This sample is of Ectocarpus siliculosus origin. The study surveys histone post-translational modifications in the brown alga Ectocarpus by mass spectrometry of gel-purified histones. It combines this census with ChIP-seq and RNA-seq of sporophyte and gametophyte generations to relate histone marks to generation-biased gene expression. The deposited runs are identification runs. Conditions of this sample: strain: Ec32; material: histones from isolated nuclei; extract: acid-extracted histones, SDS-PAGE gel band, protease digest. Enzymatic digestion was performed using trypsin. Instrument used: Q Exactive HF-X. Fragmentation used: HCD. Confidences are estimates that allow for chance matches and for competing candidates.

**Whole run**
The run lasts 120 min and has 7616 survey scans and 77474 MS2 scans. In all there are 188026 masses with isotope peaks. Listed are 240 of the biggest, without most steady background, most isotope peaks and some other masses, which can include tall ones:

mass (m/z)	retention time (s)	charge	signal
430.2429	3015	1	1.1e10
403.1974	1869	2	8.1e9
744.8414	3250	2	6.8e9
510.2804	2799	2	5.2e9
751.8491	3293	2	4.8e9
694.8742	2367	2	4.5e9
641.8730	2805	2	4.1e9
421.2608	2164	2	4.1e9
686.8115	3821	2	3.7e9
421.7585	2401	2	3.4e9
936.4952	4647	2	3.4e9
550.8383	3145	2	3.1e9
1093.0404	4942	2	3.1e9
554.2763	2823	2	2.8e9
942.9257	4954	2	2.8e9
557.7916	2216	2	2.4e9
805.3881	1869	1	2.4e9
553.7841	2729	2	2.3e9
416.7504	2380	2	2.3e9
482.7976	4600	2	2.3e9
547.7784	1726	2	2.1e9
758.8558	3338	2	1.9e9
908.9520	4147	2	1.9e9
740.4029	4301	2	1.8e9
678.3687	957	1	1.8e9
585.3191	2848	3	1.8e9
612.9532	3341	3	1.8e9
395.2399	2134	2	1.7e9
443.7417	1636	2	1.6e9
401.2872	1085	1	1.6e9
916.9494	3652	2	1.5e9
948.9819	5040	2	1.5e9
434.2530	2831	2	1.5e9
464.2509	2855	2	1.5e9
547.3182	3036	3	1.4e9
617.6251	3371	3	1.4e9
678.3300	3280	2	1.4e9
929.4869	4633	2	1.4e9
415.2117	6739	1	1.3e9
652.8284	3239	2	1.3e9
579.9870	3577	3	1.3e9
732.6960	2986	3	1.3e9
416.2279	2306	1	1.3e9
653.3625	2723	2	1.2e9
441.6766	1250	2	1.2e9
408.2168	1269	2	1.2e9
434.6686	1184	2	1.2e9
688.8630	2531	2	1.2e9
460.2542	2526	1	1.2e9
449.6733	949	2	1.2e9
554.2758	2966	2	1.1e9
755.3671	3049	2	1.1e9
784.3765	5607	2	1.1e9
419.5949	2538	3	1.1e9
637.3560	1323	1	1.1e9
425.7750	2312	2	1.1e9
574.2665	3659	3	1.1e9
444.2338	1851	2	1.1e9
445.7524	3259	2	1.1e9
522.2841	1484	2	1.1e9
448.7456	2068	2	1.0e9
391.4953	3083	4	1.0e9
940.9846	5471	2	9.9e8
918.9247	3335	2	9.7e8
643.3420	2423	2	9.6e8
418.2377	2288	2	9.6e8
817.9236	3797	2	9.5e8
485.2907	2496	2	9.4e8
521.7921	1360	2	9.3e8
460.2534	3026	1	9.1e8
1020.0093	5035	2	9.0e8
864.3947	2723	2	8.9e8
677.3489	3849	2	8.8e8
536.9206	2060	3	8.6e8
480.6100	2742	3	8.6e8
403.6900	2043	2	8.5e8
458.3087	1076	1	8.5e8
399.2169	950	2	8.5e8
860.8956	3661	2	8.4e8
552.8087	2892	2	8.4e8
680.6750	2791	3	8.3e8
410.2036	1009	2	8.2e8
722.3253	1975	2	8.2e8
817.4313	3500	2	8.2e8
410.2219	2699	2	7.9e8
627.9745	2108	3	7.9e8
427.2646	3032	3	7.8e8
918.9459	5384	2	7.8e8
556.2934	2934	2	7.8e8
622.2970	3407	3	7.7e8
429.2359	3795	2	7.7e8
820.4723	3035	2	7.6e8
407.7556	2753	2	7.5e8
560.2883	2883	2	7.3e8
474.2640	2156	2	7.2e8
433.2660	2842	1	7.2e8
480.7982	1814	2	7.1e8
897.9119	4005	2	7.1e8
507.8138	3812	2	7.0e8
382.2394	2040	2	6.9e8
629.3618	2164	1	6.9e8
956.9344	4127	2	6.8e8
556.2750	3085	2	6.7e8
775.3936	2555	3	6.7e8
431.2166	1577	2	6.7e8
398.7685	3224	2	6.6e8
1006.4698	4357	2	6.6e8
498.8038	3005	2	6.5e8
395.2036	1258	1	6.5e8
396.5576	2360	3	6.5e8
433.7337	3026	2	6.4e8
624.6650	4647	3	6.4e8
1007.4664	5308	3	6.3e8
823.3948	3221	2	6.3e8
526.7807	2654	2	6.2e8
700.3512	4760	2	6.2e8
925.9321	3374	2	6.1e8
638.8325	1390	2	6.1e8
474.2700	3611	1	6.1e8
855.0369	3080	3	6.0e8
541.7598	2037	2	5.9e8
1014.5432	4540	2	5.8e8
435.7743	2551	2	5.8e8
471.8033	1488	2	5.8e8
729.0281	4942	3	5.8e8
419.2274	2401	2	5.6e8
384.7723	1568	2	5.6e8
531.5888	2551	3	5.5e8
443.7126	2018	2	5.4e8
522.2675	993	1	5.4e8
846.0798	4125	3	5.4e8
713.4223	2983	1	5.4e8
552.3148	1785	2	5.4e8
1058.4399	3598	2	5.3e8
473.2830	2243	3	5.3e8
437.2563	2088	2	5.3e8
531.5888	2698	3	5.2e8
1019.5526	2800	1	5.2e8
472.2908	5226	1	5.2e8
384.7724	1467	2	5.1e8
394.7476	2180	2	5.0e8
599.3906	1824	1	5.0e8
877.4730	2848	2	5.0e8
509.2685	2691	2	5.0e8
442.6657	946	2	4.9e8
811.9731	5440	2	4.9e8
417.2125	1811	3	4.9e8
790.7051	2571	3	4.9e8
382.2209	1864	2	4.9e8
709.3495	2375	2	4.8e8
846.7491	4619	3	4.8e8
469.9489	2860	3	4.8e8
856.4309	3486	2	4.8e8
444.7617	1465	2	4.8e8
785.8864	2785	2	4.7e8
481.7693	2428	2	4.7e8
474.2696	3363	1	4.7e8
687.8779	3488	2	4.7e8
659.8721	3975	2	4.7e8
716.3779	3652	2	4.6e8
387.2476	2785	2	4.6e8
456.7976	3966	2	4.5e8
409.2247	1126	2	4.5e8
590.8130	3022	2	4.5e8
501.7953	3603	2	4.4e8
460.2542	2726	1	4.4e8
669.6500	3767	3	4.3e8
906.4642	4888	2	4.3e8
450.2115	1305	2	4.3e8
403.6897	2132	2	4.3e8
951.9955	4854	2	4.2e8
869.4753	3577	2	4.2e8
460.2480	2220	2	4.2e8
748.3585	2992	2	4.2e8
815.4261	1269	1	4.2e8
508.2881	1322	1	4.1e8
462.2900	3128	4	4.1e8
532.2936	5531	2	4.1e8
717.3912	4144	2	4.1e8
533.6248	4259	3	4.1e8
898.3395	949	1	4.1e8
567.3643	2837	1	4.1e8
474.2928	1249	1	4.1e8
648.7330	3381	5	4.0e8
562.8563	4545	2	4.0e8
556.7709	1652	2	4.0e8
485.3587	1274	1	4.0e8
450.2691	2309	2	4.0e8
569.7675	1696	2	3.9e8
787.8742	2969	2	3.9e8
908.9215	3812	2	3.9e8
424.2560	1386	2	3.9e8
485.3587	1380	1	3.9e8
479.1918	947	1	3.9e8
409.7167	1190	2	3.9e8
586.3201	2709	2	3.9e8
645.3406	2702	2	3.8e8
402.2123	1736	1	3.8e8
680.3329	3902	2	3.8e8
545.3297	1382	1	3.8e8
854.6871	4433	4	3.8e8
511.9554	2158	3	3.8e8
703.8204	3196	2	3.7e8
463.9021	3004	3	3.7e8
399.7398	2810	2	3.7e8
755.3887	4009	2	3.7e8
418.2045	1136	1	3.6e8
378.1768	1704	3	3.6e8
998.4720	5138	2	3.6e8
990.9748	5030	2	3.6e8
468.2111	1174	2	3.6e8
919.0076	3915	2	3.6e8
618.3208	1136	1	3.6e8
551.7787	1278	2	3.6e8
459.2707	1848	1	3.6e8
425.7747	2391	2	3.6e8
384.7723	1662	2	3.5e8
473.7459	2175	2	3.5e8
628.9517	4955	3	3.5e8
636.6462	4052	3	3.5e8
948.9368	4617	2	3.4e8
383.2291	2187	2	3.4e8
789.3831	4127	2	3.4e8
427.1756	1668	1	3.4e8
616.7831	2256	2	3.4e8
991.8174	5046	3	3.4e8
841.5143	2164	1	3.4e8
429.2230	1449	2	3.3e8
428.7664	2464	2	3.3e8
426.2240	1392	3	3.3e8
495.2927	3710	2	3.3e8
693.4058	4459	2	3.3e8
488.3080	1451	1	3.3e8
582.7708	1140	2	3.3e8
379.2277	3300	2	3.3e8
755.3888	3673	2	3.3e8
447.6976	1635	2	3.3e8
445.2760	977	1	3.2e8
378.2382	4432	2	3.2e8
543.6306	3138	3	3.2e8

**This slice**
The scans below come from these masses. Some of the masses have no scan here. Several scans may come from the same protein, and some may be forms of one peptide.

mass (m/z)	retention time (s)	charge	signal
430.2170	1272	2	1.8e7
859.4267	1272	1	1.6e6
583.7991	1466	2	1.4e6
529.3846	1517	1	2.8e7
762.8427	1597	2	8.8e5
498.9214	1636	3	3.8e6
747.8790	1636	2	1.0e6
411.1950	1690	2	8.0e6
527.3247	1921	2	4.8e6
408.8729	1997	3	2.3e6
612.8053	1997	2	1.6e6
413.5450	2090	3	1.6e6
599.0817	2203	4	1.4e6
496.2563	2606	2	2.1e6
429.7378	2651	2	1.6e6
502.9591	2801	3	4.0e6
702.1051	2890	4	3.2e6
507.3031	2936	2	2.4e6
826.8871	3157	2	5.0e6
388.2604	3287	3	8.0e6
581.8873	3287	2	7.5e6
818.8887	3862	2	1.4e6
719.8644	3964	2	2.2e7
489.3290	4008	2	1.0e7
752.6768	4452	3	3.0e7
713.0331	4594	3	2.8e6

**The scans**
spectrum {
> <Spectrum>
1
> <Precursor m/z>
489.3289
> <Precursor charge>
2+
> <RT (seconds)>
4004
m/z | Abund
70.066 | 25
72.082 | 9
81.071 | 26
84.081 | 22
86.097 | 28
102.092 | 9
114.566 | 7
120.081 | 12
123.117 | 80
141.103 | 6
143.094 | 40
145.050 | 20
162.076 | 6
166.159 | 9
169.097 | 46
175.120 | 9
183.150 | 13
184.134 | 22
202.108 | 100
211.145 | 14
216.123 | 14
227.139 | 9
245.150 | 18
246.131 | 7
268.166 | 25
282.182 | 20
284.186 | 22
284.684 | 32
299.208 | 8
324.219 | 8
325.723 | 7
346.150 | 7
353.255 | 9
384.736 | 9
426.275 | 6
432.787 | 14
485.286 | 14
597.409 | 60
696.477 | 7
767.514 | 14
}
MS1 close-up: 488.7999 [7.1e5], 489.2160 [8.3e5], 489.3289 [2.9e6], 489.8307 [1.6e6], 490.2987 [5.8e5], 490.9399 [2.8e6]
Suggested sequence: LPAVPIIVR, probability 99%
From: Large ribosomal subunit protein uL15/eL18 domain-containing protein (Esi_0032_0042, D7FX12)
Explained peaks:
P immonium	70.066
V immonium	72.082
L/I immonium	86.097
y1	175.120
a2	183.150
b2	211.145
PAV internal	268.166
b3	282.182
y5²⁺	299.208
y8²⁺	432.787
y5	597.409
y6	696.477
y7	767.514

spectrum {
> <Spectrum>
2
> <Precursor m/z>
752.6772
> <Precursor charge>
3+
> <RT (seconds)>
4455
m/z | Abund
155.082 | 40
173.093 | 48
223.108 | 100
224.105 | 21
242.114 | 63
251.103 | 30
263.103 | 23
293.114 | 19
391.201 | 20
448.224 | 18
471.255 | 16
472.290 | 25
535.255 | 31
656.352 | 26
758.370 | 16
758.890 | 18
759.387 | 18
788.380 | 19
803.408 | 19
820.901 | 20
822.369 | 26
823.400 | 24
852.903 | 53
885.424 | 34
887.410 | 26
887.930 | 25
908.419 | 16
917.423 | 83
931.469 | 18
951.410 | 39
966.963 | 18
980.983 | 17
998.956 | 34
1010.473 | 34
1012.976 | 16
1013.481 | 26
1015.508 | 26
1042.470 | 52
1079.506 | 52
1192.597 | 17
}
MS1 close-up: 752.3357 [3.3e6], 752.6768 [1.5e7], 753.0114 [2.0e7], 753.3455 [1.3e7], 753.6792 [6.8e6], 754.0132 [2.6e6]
Suggested sequence: no reliable match

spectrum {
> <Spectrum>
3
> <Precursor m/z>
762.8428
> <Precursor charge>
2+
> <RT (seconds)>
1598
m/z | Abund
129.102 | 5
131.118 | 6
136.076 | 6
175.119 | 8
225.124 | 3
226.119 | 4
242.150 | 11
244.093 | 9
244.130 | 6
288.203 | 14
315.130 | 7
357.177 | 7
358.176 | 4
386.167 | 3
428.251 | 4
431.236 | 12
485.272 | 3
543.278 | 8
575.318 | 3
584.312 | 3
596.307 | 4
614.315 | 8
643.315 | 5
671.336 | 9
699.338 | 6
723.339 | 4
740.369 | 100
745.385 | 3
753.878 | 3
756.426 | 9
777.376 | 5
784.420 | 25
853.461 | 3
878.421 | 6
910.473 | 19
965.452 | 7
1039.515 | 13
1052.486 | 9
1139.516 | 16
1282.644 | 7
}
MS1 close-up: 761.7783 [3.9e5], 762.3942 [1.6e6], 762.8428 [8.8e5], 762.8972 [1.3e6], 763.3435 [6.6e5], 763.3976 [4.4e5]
Suggested sequence: AADGASSSTSDSEALR, probability 99%
From: CobW C-terminal domain-containing protein (Esi_0015_0065, D8LFI3)
Explained peaks:
y1	175.119
y2	288.203
b4	315.130
b5	386.167
y5	575.318
y7	777.376
y8	878.421
y9	965.452
y10	1052.486
y11	1139.516

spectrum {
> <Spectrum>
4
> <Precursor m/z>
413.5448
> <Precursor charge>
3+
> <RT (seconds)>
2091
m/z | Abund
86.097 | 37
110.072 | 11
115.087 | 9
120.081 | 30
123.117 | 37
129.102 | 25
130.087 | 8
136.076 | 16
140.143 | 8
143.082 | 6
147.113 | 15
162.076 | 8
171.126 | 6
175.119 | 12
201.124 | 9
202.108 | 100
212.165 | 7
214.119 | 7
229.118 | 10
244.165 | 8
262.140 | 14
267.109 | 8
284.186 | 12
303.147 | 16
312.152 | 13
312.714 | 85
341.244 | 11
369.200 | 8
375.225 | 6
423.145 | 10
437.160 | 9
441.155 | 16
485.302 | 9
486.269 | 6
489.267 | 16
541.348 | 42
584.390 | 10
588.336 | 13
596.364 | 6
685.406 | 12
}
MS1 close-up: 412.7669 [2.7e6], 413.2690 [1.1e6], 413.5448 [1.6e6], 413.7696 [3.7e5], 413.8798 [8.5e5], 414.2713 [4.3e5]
Suggested sequence: EHC(+71.04)PIVNLDK, probability 90%
From: Large ribosomal subunit protein uL15/eL18 domain-containing protein (Esi_0032_0042, D7FX12)
Explained peaks:
L/I immonium	86.097
H immonium	110.072
y1-H2O	129.102
y1-NH3	130.087
y1	147.113
y2	262.140
b2	267.109
y3	375.225
b3-H2O	423.145
b3	441.155
y4	489.267
y5	588.336

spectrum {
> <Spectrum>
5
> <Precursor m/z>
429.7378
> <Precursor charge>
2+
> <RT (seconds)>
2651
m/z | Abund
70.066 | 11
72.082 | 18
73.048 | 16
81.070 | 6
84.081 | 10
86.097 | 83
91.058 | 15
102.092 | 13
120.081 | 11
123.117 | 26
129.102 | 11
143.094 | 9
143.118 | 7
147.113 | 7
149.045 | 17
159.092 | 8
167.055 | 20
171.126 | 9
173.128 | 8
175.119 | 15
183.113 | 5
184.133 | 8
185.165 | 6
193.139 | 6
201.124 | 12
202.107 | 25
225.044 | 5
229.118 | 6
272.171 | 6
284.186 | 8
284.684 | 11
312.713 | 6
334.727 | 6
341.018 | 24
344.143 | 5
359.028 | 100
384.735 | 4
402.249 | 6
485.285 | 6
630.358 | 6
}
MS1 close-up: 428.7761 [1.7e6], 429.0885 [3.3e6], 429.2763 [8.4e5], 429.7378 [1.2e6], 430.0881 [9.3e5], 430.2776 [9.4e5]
Suggested sequence: IDDLVAGR, probability 80% / DLDQVLR, probability 10%
From: phosphatidylinositol 3-kinase (Esi_0115_0039, D7FHY6), if the peptide is right
Explained peaks (top candidate):
V immonium	72.082
L/I immonium	86.097
y1	175.119
a2	201.124
b2	229.118
b3	344.143
y4	402.249
y6	630.358

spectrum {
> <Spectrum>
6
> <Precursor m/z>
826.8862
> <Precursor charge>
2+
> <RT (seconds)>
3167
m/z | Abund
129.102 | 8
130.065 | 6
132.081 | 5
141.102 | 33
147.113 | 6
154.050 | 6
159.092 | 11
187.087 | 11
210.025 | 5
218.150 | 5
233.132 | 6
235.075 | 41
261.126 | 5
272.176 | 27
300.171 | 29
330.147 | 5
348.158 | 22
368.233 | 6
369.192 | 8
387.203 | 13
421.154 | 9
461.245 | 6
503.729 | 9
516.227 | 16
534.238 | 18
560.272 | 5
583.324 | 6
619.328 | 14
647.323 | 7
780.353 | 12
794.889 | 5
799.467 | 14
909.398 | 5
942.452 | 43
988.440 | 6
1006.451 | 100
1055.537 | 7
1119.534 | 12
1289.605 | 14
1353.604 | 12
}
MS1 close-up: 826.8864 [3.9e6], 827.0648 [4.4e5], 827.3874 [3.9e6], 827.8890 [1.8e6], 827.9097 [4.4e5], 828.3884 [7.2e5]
Suggested sequence: LWSM(+15.99)LPEGTM(+15.99)EQAK, probability 99%
From: Large ribosomal subunit protein uL15/eL18 domain-containing protein (Esi_0032_0042, D7FX12)
Explained peaks:
y1-H2O	129.102
y1	147.113
W immonium	159.092
y2	218.150
M(+15.99)L-CO internal	233.132
SM(+15.99) internal	235.075
M(+15.99)L internal	261.126
a2	272.176
b2	300.171
SM(+15.99)L-H2O internal	330.147
SM(+15.99)L internal	348.158
b3-H2O	369.192
b3	387.203
WSM(+15.99) internal	421.154
y9²⁺	503.729
b4-H2O	516.227
b4	534.238
y10²⁺	560.272
b5-CH4SO	583.324
a5	619.328
b5	647.323
y7	780.353
parent-CH4SO²⁺	794.889
y8	909.398
y9-CH4SO	942.452
y9-H2O	988.440
y9	1006.451
y10-CH4SO	1055.537
y10	1119.534
y12-CH4SO	1289.605
y12	1353.604

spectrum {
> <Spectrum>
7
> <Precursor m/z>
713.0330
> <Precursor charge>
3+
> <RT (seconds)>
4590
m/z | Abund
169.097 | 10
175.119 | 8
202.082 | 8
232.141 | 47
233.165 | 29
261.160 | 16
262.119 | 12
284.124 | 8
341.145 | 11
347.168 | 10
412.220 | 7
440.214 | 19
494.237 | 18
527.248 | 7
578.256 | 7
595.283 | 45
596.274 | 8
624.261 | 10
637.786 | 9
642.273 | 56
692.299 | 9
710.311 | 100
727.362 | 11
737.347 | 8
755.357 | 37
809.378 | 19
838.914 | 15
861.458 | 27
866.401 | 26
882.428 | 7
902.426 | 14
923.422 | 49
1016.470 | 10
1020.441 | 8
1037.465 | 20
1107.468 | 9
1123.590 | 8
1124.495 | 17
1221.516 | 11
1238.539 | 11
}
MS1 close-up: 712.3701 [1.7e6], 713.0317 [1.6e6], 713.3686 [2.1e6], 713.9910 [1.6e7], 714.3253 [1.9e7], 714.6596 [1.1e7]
Suggested sequence: FLLSPGDHFYVPVNNVYR, probability 90%
From: Mif2/CENP-C cupin domain-containing protein (Esi_0028_0046, D8LJZ6)
Explained peaks:
y1	175.119
a2	233.165
b2	261.160
y14²⁺	838.914
y7	861.458
y15²⁺	882.428
y9	1123.590

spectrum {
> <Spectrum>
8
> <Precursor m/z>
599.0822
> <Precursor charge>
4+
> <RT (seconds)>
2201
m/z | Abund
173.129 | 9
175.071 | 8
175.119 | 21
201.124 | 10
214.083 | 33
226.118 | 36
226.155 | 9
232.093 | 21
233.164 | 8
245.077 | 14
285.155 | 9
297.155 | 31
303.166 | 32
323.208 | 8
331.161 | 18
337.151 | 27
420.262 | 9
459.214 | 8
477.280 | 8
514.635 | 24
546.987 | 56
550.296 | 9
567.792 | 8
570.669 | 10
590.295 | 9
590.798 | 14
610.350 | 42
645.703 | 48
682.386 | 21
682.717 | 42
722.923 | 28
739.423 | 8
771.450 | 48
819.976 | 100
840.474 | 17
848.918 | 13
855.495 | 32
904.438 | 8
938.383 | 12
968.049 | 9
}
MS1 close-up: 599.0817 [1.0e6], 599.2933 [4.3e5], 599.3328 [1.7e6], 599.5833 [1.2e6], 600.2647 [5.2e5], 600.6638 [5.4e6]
Suggested sequence: SSGVQPQAPPPKPAAPVQEVRPR, probability 90%
From: PHD-type domain-containing protein (Esi_0338_0028, D7FY23)
Explained peaks:
b2	175.071
y1	175.119
b3-H2O	214.083
QP internal	226.118
PK internal	226.155
b3	232.093
GVQ internal	285.155
PQA internal	297.155
a4	303.166
PPK internal	323.208
b4	331.161
PPPK internal	420.262
y14³⁺	514.635
y15³⁺	546.987
y16³⁺	570.669
y11²⁺	610.350
y18³⁺	645.703
y13²⁺	722.923
y14²⁺	771.450
y15²⁺	819.976
y16²⁺	855.495
y18²⁺	968.049

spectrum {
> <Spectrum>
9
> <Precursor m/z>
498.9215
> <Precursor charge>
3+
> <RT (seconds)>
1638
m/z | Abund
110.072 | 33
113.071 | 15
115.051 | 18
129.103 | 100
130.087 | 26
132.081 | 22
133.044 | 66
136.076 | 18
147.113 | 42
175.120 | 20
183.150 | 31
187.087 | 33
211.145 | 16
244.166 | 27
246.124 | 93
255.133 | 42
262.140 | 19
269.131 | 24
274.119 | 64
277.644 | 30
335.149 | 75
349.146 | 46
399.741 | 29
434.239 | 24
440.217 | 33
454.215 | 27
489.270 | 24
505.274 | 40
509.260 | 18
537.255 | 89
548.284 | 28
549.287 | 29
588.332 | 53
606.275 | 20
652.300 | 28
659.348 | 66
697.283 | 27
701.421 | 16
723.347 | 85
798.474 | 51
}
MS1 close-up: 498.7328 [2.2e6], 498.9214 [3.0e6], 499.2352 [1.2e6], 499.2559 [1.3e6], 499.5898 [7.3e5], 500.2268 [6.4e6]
Relative to scan 4, this peptide measures about 256.13 Da heavier. Recurring here: scan 4's y1, y2, y4 and y5. Shifted by that mass: scan 4's b3 to 697.283 (b5 here).
Suggested sequence: NREHC(+57.02)PIVNLDK, probability 99%
From: Large ribosomal subunit protein uL15/eL18 domain-containing protein (Esi_0032_0042, D7FX12)
Explained peaks:
H immonium	110.072
y1-H2O	129.103
y1-NH3	130.087
C(cam) immonium	133.044
y1	147.113
y2	262.140
b4²⁺	269.131
b5²⁺	349.146
y7²⁺	399.741
b7²⁺	454.215
y4	489.270
a4	509.260
b4	537.255
y9²⁺	548.284
y5	588.332
b5	697.283
y6	701.421
y7	798.474

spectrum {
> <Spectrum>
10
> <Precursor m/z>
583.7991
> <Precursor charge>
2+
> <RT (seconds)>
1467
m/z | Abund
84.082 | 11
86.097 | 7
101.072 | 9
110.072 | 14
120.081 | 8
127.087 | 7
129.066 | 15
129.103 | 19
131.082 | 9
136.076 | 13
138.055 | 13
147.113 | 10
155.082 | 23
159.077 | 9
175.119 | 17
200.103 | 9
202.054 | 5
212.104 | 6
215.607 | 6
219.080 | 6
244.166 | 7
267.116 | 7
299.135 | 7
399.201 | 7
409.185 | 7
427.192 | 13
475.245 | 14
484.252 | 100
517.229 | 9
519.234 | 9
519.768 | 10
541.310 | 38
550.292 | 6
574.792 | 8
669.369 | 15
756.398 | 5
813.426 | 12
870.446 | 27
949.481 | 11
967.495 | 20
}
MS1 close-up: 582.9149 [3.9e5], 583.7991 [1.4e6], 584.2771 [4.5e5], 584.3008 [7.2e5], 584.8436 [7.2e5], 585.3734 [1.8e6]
Suggested sequence: GAAPGGSGAPTPAR, probability 99%
From: Mif2/CENP-C cupin domain-containing protein (Esi_0028_0046, D8LJZ6)
Explained peaks:
a2	101.072
PG-CO internal	127.087
b2	129.066
PG internal	155.082
y1	175.119
b3	200.103
PGG internal	212.104
PGGS internal	299.135
PGGSGA internal	427.192
y11-H2O²⁺	475.245
y11²⁺	484.252
y12²⁺	519.768
y5	541.310
parent-H2O²⁺	574.792
y7	669.369
y8	756.398
y9	813.426
y10	870.446
y11-H2O	949.481
y11	967.495

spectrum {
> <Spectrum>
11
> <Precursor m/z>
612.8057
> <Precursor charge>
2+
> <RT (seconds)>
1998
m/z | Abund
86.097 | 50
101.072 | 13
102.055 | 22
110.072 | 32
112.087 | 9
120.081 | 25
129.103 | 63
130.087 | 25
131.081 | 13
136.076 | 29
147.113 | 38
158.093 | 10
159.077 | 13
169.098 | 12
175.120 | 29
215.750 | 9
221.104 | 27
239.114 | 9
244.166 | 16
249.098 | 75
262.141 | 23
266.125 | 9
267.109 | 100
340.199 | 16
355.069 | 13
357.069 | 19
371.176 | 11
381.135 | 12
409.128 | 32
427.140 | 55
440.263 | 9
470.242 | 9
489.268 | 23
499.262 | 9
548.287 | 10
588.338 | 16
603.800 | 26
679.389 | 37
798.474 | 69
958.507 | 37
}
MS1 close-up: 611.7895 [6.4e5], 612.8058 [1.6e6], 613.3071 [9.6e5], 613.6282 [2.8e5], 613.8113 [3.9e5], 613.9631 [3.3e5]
Compared with scan 4, the neutral mass is about 14.02 Da lighter. Recurring here: scan 4's b2, y1, y2, y4 and y5. Moved by the same mass: scan 4's b3 to 427.140.
Suggested sequence: EHC(+57.02)PIVNLDK, probability 99%
From: Large ribosomal subunit protein uL15/eL18 domain-containing protein (Esi_0032_0042, D7FX12)
Explained peaks:
L/I immonium	86.097
a1	102.055
H immonium	110.072
y1-H2O	129.103
y1-NH3	130.087
y1	147.113
a2	239.114
b2-H2O	249.098
y2	262.141
b2	267.109
C(+57.02)PI internal	371.176
b3-H2O	409.128
b3	427.140
C(+57.02)PIV internal	470.242
y4	489.268
y9²⁺	548.287
y5	588.338
parent-H2O²⁺	603.800
y7	798.474
y8	958.507

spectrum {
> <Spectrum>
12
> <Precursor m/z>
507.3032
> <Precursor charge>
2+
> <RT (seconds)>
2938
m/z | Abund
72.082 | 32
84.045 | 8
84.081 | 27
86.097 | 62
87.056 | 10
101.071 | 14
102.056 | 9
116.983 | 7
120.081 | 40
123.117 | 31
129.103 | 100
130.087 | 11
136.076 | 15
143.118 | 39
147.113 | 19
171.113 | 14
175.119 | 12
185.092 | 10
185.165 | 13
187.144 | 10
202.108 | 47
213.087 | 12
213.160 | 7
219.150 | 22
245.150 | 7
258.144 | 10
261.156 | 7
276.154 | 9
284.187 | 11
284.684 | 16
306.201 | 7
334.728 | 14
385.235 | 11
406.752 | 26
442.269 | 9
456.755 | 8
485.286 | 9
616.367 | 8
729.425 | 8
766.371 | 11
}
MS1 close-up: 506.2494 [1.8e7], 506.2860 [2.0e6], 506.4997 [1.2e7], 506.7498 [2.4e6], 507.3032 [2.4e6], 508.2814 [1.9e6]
Suggested sequence: GLQVAEGIVK, probability 55%
From: Mif2/CENP-C cupin domain-containing protein (Esi_0028_0046, D8LJZ6), if the peptide is right
Explained peaks:
V immonium	72.082
E-H2O immonium	84.045
K-NH3 immonium	84.081
L/I immonium	86.097
Q immonium	101.071
E immonium	102.056
y1-H2O	129.103
y1-NH3	130.087
a2	143.118
y1	147.113
b2	171.113
y6	616.367

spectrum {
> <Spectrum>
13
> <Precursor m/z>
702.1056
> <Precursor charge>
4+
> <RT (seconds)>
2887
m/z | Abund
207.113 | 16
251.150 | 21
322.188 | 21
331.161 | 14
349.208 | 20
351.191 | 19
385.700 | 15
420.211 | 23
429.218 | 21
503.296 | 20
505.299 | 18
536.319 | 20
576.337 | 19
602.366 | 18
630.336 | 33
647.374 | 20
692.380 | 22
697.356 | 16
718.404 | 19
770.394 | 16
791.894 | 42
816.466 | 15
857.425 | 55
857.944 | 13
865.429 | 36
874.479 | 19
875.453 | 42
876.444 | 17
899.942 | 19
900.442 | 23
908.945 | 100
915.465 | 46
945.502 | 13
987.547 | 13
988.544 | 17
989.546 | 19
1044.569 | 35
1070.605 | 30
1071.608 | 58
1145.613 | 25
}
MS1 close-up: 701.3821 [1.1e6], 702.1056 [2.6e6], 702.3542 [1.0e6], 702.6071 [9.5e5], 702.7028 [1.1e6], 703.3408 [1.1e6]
Suggested sequence: none found

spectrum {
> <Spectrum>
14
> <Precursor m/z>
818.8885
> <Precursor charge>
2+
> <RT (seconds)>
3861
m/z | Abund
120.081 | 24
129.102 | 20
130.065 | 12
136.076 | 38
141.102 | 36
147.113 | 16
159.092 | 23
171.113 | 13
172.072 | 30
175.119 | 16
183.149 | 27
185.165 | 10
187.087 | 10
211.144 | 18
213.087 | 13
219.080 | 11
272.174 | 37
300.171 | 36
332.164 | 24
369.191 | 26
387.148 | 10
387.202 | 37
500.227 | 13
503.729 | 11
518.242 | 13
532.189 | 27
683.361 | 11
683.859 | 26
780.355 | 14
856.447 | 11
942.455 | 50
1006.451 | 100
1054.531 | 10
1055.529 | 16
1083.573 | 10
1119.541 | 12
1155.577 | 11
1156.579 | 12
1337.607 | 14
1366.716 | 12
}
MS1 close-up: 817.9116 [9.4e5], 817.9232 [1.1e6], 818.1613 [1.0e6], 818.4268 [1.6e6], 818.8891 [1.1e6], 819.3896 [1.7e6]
Compared with scan 6, the neutral mass is about 16.00 Da lighter. The peaks in common include that scan's b2, b3, y1, y7, y9, y9²⁺ and y10. Moved by the same mass: that scan's b4 to 518.242, y12 to 1337.607.
Suggested sequence: LWSMLPEGTM(+15.99)EQAK, probability 90%
From: Large ribosomal subunit protein uL15/eL18 domain-containing protein (Esi_0032_0042, D7FX12)
Explained peaks:
y1-H2O	129.102
y1	147.113
W immonium	159.092
LP-CO internal	183.149
LP internal	211.144
SM internal	219.080
a2	272.174
b2	300.171
SML internal	332.164
b3-H2O	369.191
b3	387.202
b4-H2O	500.227
y9²⁺	503.729
b4	518.242
y7	780.355
y9-CH4SO	942.455
y9	1006.451
y10	1119.541
y12	1337.607

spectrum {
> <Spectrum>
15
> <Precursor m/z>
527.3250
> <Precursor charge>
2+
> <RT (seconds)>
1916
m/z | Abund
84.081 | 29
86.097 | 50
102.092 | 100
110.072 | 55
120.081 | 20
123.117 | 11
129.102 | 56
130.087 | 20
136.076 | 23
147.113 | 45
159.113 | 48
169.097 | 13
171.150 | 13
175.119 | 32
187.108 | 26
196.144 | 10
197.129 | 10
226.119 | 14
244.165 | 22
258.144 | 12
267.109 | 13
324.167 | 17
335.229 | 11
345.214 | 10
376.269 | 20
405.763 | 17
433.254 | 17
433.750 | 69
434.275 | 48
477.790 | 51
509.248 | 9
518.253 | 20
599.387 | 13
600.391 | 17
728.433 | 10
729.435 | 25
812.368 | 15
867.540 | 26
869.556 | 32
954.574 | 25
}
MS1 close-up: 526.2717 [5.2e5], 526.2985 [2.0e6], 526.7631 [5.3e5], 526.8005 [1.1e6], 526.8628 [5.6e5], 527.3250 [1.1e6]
Suggested sequence: VSGPVRLPTK, probability 99%
From: Small ribosomal subunit protein uS10 domain-containing protein (Esi_0164_0028, D7FM69)
Explained peaks:
K-NH3 immonium	84.081
L/I immonium	86.097
y1-H2O	129.102
y1-NH3	130.087
y1	147.113
a2	159.113
b2-H2O	169.097
b2	187.108
b3-H2O	226.119
y3	345.214
y7²⁺	405.763
y8²⁺	434.275
y9²⁺	477.790
y8	867.540
y9	954.574

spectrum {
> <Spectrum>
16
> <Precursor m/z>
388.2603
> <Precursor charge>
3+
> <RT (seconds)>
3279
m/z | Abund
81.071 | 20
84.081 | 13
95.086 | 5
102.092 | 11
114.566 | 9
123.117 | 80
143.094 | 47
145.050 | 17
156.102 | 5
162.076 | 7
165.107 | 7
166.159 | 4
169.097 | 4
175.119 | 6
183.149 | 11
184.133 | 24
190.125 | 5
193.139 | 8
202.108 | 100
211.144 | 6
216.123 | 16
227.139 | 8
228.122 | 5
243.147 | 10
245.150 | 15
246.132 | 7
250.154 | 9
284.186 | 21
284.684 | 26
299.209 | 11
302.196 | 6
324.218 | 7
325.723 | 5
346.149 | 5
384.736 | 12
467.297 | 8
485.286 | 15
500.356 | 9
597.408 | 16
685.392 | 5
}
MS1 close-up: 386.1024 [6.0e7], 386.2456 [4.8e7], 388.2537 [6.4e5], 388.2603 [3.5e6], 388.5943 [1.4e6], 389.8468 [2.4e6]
Relative to scan 1, the neutral mass is about 185.12 Da heavier. The peaks in common include that scan's y1 and y5. Shifted by that mass: scan 1's b3 to 467.297 (b5 here).
Suggested sequence: GKLPAVPIIVR, probability 90%
From: Large ribosomal subunit protein uL15/eL18 domain-containing protein (Esi_0032_0042, D7FX12)
Explained peaks:
K-NH3 immonium	84.081
b2-NH3	169.097
y1	175.119
b3	299.209
b5	467.297
y4	500.356
y5	597.408

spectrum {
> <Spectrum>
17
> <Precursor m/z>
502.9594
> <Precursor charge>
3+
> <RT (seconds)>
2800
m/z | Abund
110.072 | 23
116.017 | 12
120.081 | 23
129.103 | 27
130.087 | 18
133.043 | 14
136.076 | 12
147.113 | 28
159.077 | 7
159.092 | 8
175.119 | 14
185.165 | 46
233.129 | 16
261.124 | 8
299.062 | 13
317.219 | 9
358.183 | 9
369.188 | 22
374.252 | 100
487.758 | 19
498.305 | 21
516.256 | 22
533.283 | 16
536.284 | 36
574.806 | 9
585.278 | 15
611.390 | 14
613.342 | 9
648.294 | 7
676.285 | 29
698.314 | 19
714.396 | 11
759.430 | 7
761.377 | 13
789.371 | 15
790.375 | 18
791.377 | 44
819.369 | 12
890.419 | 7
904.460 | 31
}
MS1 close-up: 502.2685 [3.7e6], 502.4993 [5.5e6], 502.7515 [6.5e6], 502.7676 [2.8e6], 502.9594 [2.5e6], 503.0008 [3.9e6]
Suggested sequence: RILDLHSPSEIVK, probability 90%
From: Small ribosomal subunit protein uS10 domain-containing protein (Esi_0164_0028, D7FM69)
Explained peaks:
H immonium	110.072
y1-H2O	129.103
y1-NH3	130.087
y1	147.113
b4	498.305
b10²⁺	574.806
b5	611.390
y7	759.430

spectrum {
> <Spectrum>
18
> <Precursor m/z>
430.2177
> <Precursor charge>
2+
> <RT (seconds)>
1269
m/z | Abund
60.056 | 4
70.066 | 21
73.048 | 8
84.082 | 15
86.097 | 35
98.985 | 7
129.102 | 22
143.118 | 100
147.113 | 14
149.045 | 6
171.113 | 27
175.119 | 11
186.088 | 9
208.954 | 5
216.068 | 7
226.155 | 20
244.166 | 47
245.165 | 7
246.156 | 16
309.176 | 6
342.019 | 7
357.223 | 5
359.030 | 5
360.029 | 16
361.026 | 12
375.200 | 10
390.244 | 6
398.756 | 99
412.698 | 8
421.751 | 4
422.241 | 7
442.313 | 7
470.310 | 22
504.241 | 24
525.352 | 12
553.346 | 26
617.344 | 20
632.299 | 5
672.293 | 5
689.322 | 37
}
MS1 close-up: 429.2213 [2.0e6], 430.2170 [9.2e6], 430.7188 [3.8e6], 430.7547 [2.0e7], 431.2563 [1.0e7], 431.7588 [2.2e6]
Suggested sequence: GLGQEEAR, probability 99%
From: Small ribosomal subunit protein uS10 domain-containing protein (Esi_0164_0028, D7FM69)
Explained peaks:
L/I immonium	86.097
a2	143.118
b2	171.113
y1	175.119
y2	246.156
y3	375.200
y4	504.241
y5	632.299
y6-NH3	672.293
y6	689.322

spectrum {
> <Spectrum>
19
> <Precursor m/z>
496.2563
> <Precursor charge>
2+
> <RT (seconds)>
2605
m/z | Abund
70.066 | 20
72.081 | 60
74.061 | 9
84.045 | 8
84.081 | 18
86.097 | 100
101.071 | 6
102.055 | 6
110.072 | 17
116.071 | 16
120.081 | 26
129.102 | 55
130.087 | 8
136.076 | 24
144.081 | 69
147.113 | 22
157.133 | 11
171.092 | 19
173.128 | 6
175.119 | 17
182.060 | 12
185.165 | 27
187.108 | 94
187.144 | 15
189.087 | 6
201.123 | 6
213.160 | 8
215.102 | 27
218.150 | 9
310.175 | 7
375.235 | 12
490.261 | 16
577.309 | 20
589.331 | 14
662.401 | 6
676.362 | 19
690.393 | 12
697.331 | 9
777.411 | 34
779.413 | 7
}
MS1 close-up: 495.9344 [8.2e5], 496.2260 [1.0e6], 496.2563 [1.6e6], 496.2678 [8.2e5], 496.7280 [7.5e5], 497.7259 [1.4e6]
Suggested sequence: DVTSVDLSR, probability 99%
From: Thioredoxin reductase (Esi_0030_0003, D8LKE0)
Explained peaks:
V immonium	72.081
T immonium	74.061
L/I immonium	86.097
VT-CO internal	173.128
y1	175.119
a2	187.108
TS internal	189.087
VT internal	201.123
b2	215.102
y3	375.235
y4	490.261
y5	589.331
y6	676.362
y7	777.411

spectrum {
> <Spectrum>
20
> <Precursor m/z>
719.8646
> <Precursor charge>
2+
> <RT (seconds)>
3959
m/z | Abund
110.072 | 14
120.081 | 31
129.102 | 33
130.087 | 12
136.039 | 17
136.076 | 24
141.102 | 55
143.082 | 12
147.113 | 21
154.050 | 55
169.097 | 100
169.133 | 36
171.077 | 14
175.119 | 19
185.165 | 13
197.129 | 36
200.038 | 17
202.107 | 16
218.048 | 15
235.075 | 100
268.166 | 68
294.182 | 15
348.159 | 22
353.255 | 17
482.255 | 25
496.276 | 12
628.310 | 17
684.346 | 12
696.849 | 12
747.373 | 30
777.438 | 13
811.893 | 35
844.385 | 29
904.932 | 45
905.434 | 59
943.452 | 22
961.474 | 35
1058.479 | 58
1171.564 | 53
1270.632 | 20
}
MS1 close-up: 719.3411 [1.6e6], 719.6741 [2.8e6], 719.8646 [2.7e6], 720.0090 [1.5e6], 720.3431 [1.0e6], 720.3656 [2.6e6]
Suggested sequence: APVIDVTDNGYFK, probability 99%
From: Large ribosomal subunit protein uL15/eL18 domain-containing protein (Esi_0032_0042, D7FX12)
Explained peaks:
F immonium	120.081
y1-H2O	129.102
y1-NH3	130.087
Y immonium	136.076
a2	141.102
y1	147.113
b2	169.097
PV-CO internal	169.133
PV internal	197.129
b3	268.166
y2	294.182
b5	496.276
y5	628.310
y12²⁺	684.346
y7	844.385
y8	943.452
y9	1058.479
y10	1171.564
y11	1270.632

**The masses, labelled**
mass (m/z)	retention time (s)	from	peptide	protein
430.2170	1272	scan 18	GLGQEEAR	Small ribosomal subunit protein uS10 domain-containing protein (D7FM69)
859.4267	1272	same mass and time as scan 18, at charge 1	GLGQEEAR	Small ribosomal subunit protein uS10 domain-containing protein (D7FM69)
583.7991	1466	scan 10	GAAPGGSGAPTPAR	Mif2/CENP-C cupin domain-containing protein (D8LJZ6)
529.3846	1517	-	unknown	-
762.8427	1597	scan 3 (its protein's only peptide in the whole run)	AADGASSSTSDSEALR	CobW C-terminal domain-containing protein (D8LFI3) (rests on one peptide)
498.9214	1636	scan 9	NREHC(+57.02)PIVNLDK	Large ribosomal subunit protein uL15/eL18 domain-containing protein (D7FX12)
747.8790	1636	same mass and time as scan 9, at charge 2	NREHC(+57.02)PIVNLDK	Large ribosomal subunit protein uL15/eL18 domain-containing protein (D7FX12)
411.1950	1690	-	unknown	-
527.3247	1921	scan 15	VSGPVRLPTK	Small ribosomal subunit protein uS10 domain-containing protein (D7FM69)
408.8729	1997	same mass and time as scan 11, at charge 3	EHC(+57.02)PIVNLDK	Large ribosomal subunit protein uL15/eL18 domain-containing protein (D7FX12)
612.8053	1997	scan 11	EHC(+57.02)PIVNLDK	Large ribosomal subunit protein uL15/eL18 domain-containing protein (D7FX12)
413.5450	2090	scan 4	EHC(+71.04)PIVNLDK	Large ribosomal subunit protein uL15/eL18 domain-containing protein (D7FX12)
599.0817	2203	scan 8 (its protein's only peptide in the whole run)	SSGVQPQAPPPKPAAPVQEVRPR	PHD-type domain-containing protein (D7FY23) (rests on one peptide)
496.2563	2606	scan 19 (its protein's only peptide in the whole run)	DVTSVDLSR	Thioredoxin reductase (D8LKE0) (rests on one peptide)
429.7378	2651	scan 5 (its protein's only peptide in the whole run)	IDDLVAGR (uncertain)	phosphatidylinositol 3-kinase (D7FHY6), if the peptide is right (rests on one peptide)
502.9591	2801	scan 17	RILDLHSPSEIVK	Small ribosomal subunit protein uS10 domain-containing protein (D7FM69)
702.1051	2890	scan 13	unknown	-
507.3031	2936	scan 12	GLQVAEGIVK (uncertain)	Mif2/CENP-C cupin domain-containing protein (D8LJZ6), if the peptide is right
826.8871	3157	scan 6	LWSM(+15.99)LPEGTM(+15.99)EQAK	Large ribosomal subunit protein uL15/eL18 domain-containing protein (D7FX12)
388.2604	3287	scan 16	GKLPAVPIIVR	Large ribosomal subunit protein uL15/eL18 domain-containing protein (D7FX12)
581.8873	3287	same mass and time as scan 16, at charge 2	GKLPAVPIIVR	Large ribosomal subunit protein uL15/eL18 domain-containing protein (D7FX12)
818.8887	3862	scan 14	LWSMLPEGTM(+15.99)EQAK	Large ribosomal subunit protein uL15/eL18 domain-containing protein (D7FX12)
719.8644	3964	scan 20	APVIDVTDNGYFK	Large ribosomal subunit protein uL15/eL18 domain-containing protein (D7FX12)
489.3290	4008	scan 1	LPAVPIIVR	Large ribosomal subunit protein uL15/eL18 domain-containing protein (D7FX12)
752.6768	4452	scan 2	unknown	-
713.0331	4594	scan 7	FLLSPGDHFYVPVNNVYR	Mif2/CENP-C cupin domain-containing protein (D8LJZ6)

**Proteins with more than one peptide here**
- Scans 1, 4, 6, 9, 11, 14, 16 and 20: 6 peptides of Large ribosomal subunit protein uL15/eL18 domain-containing protein (Esi_0032_0042, D7FX12). These scans cover residues 66-91, 97-109 and 114-124 of its 147 residues.
- Scans 7 and 10: 2 peptides of Mif2/CENP-C cupin domain-containing protein (Esi_0028_0046, D8LJZ6). These scans cover residues 291-304 and 775-792 of its 864 residues. Scan 12 may belong here too.
- Scans 15, 17 and 18: 3 peptides of Small ribosomal subunit protein uS10 domain-containing protein (Esi_0164_0028, D7FM69). These scans cover residues 9-16, 50-59 and 87-99 of its 121 residues.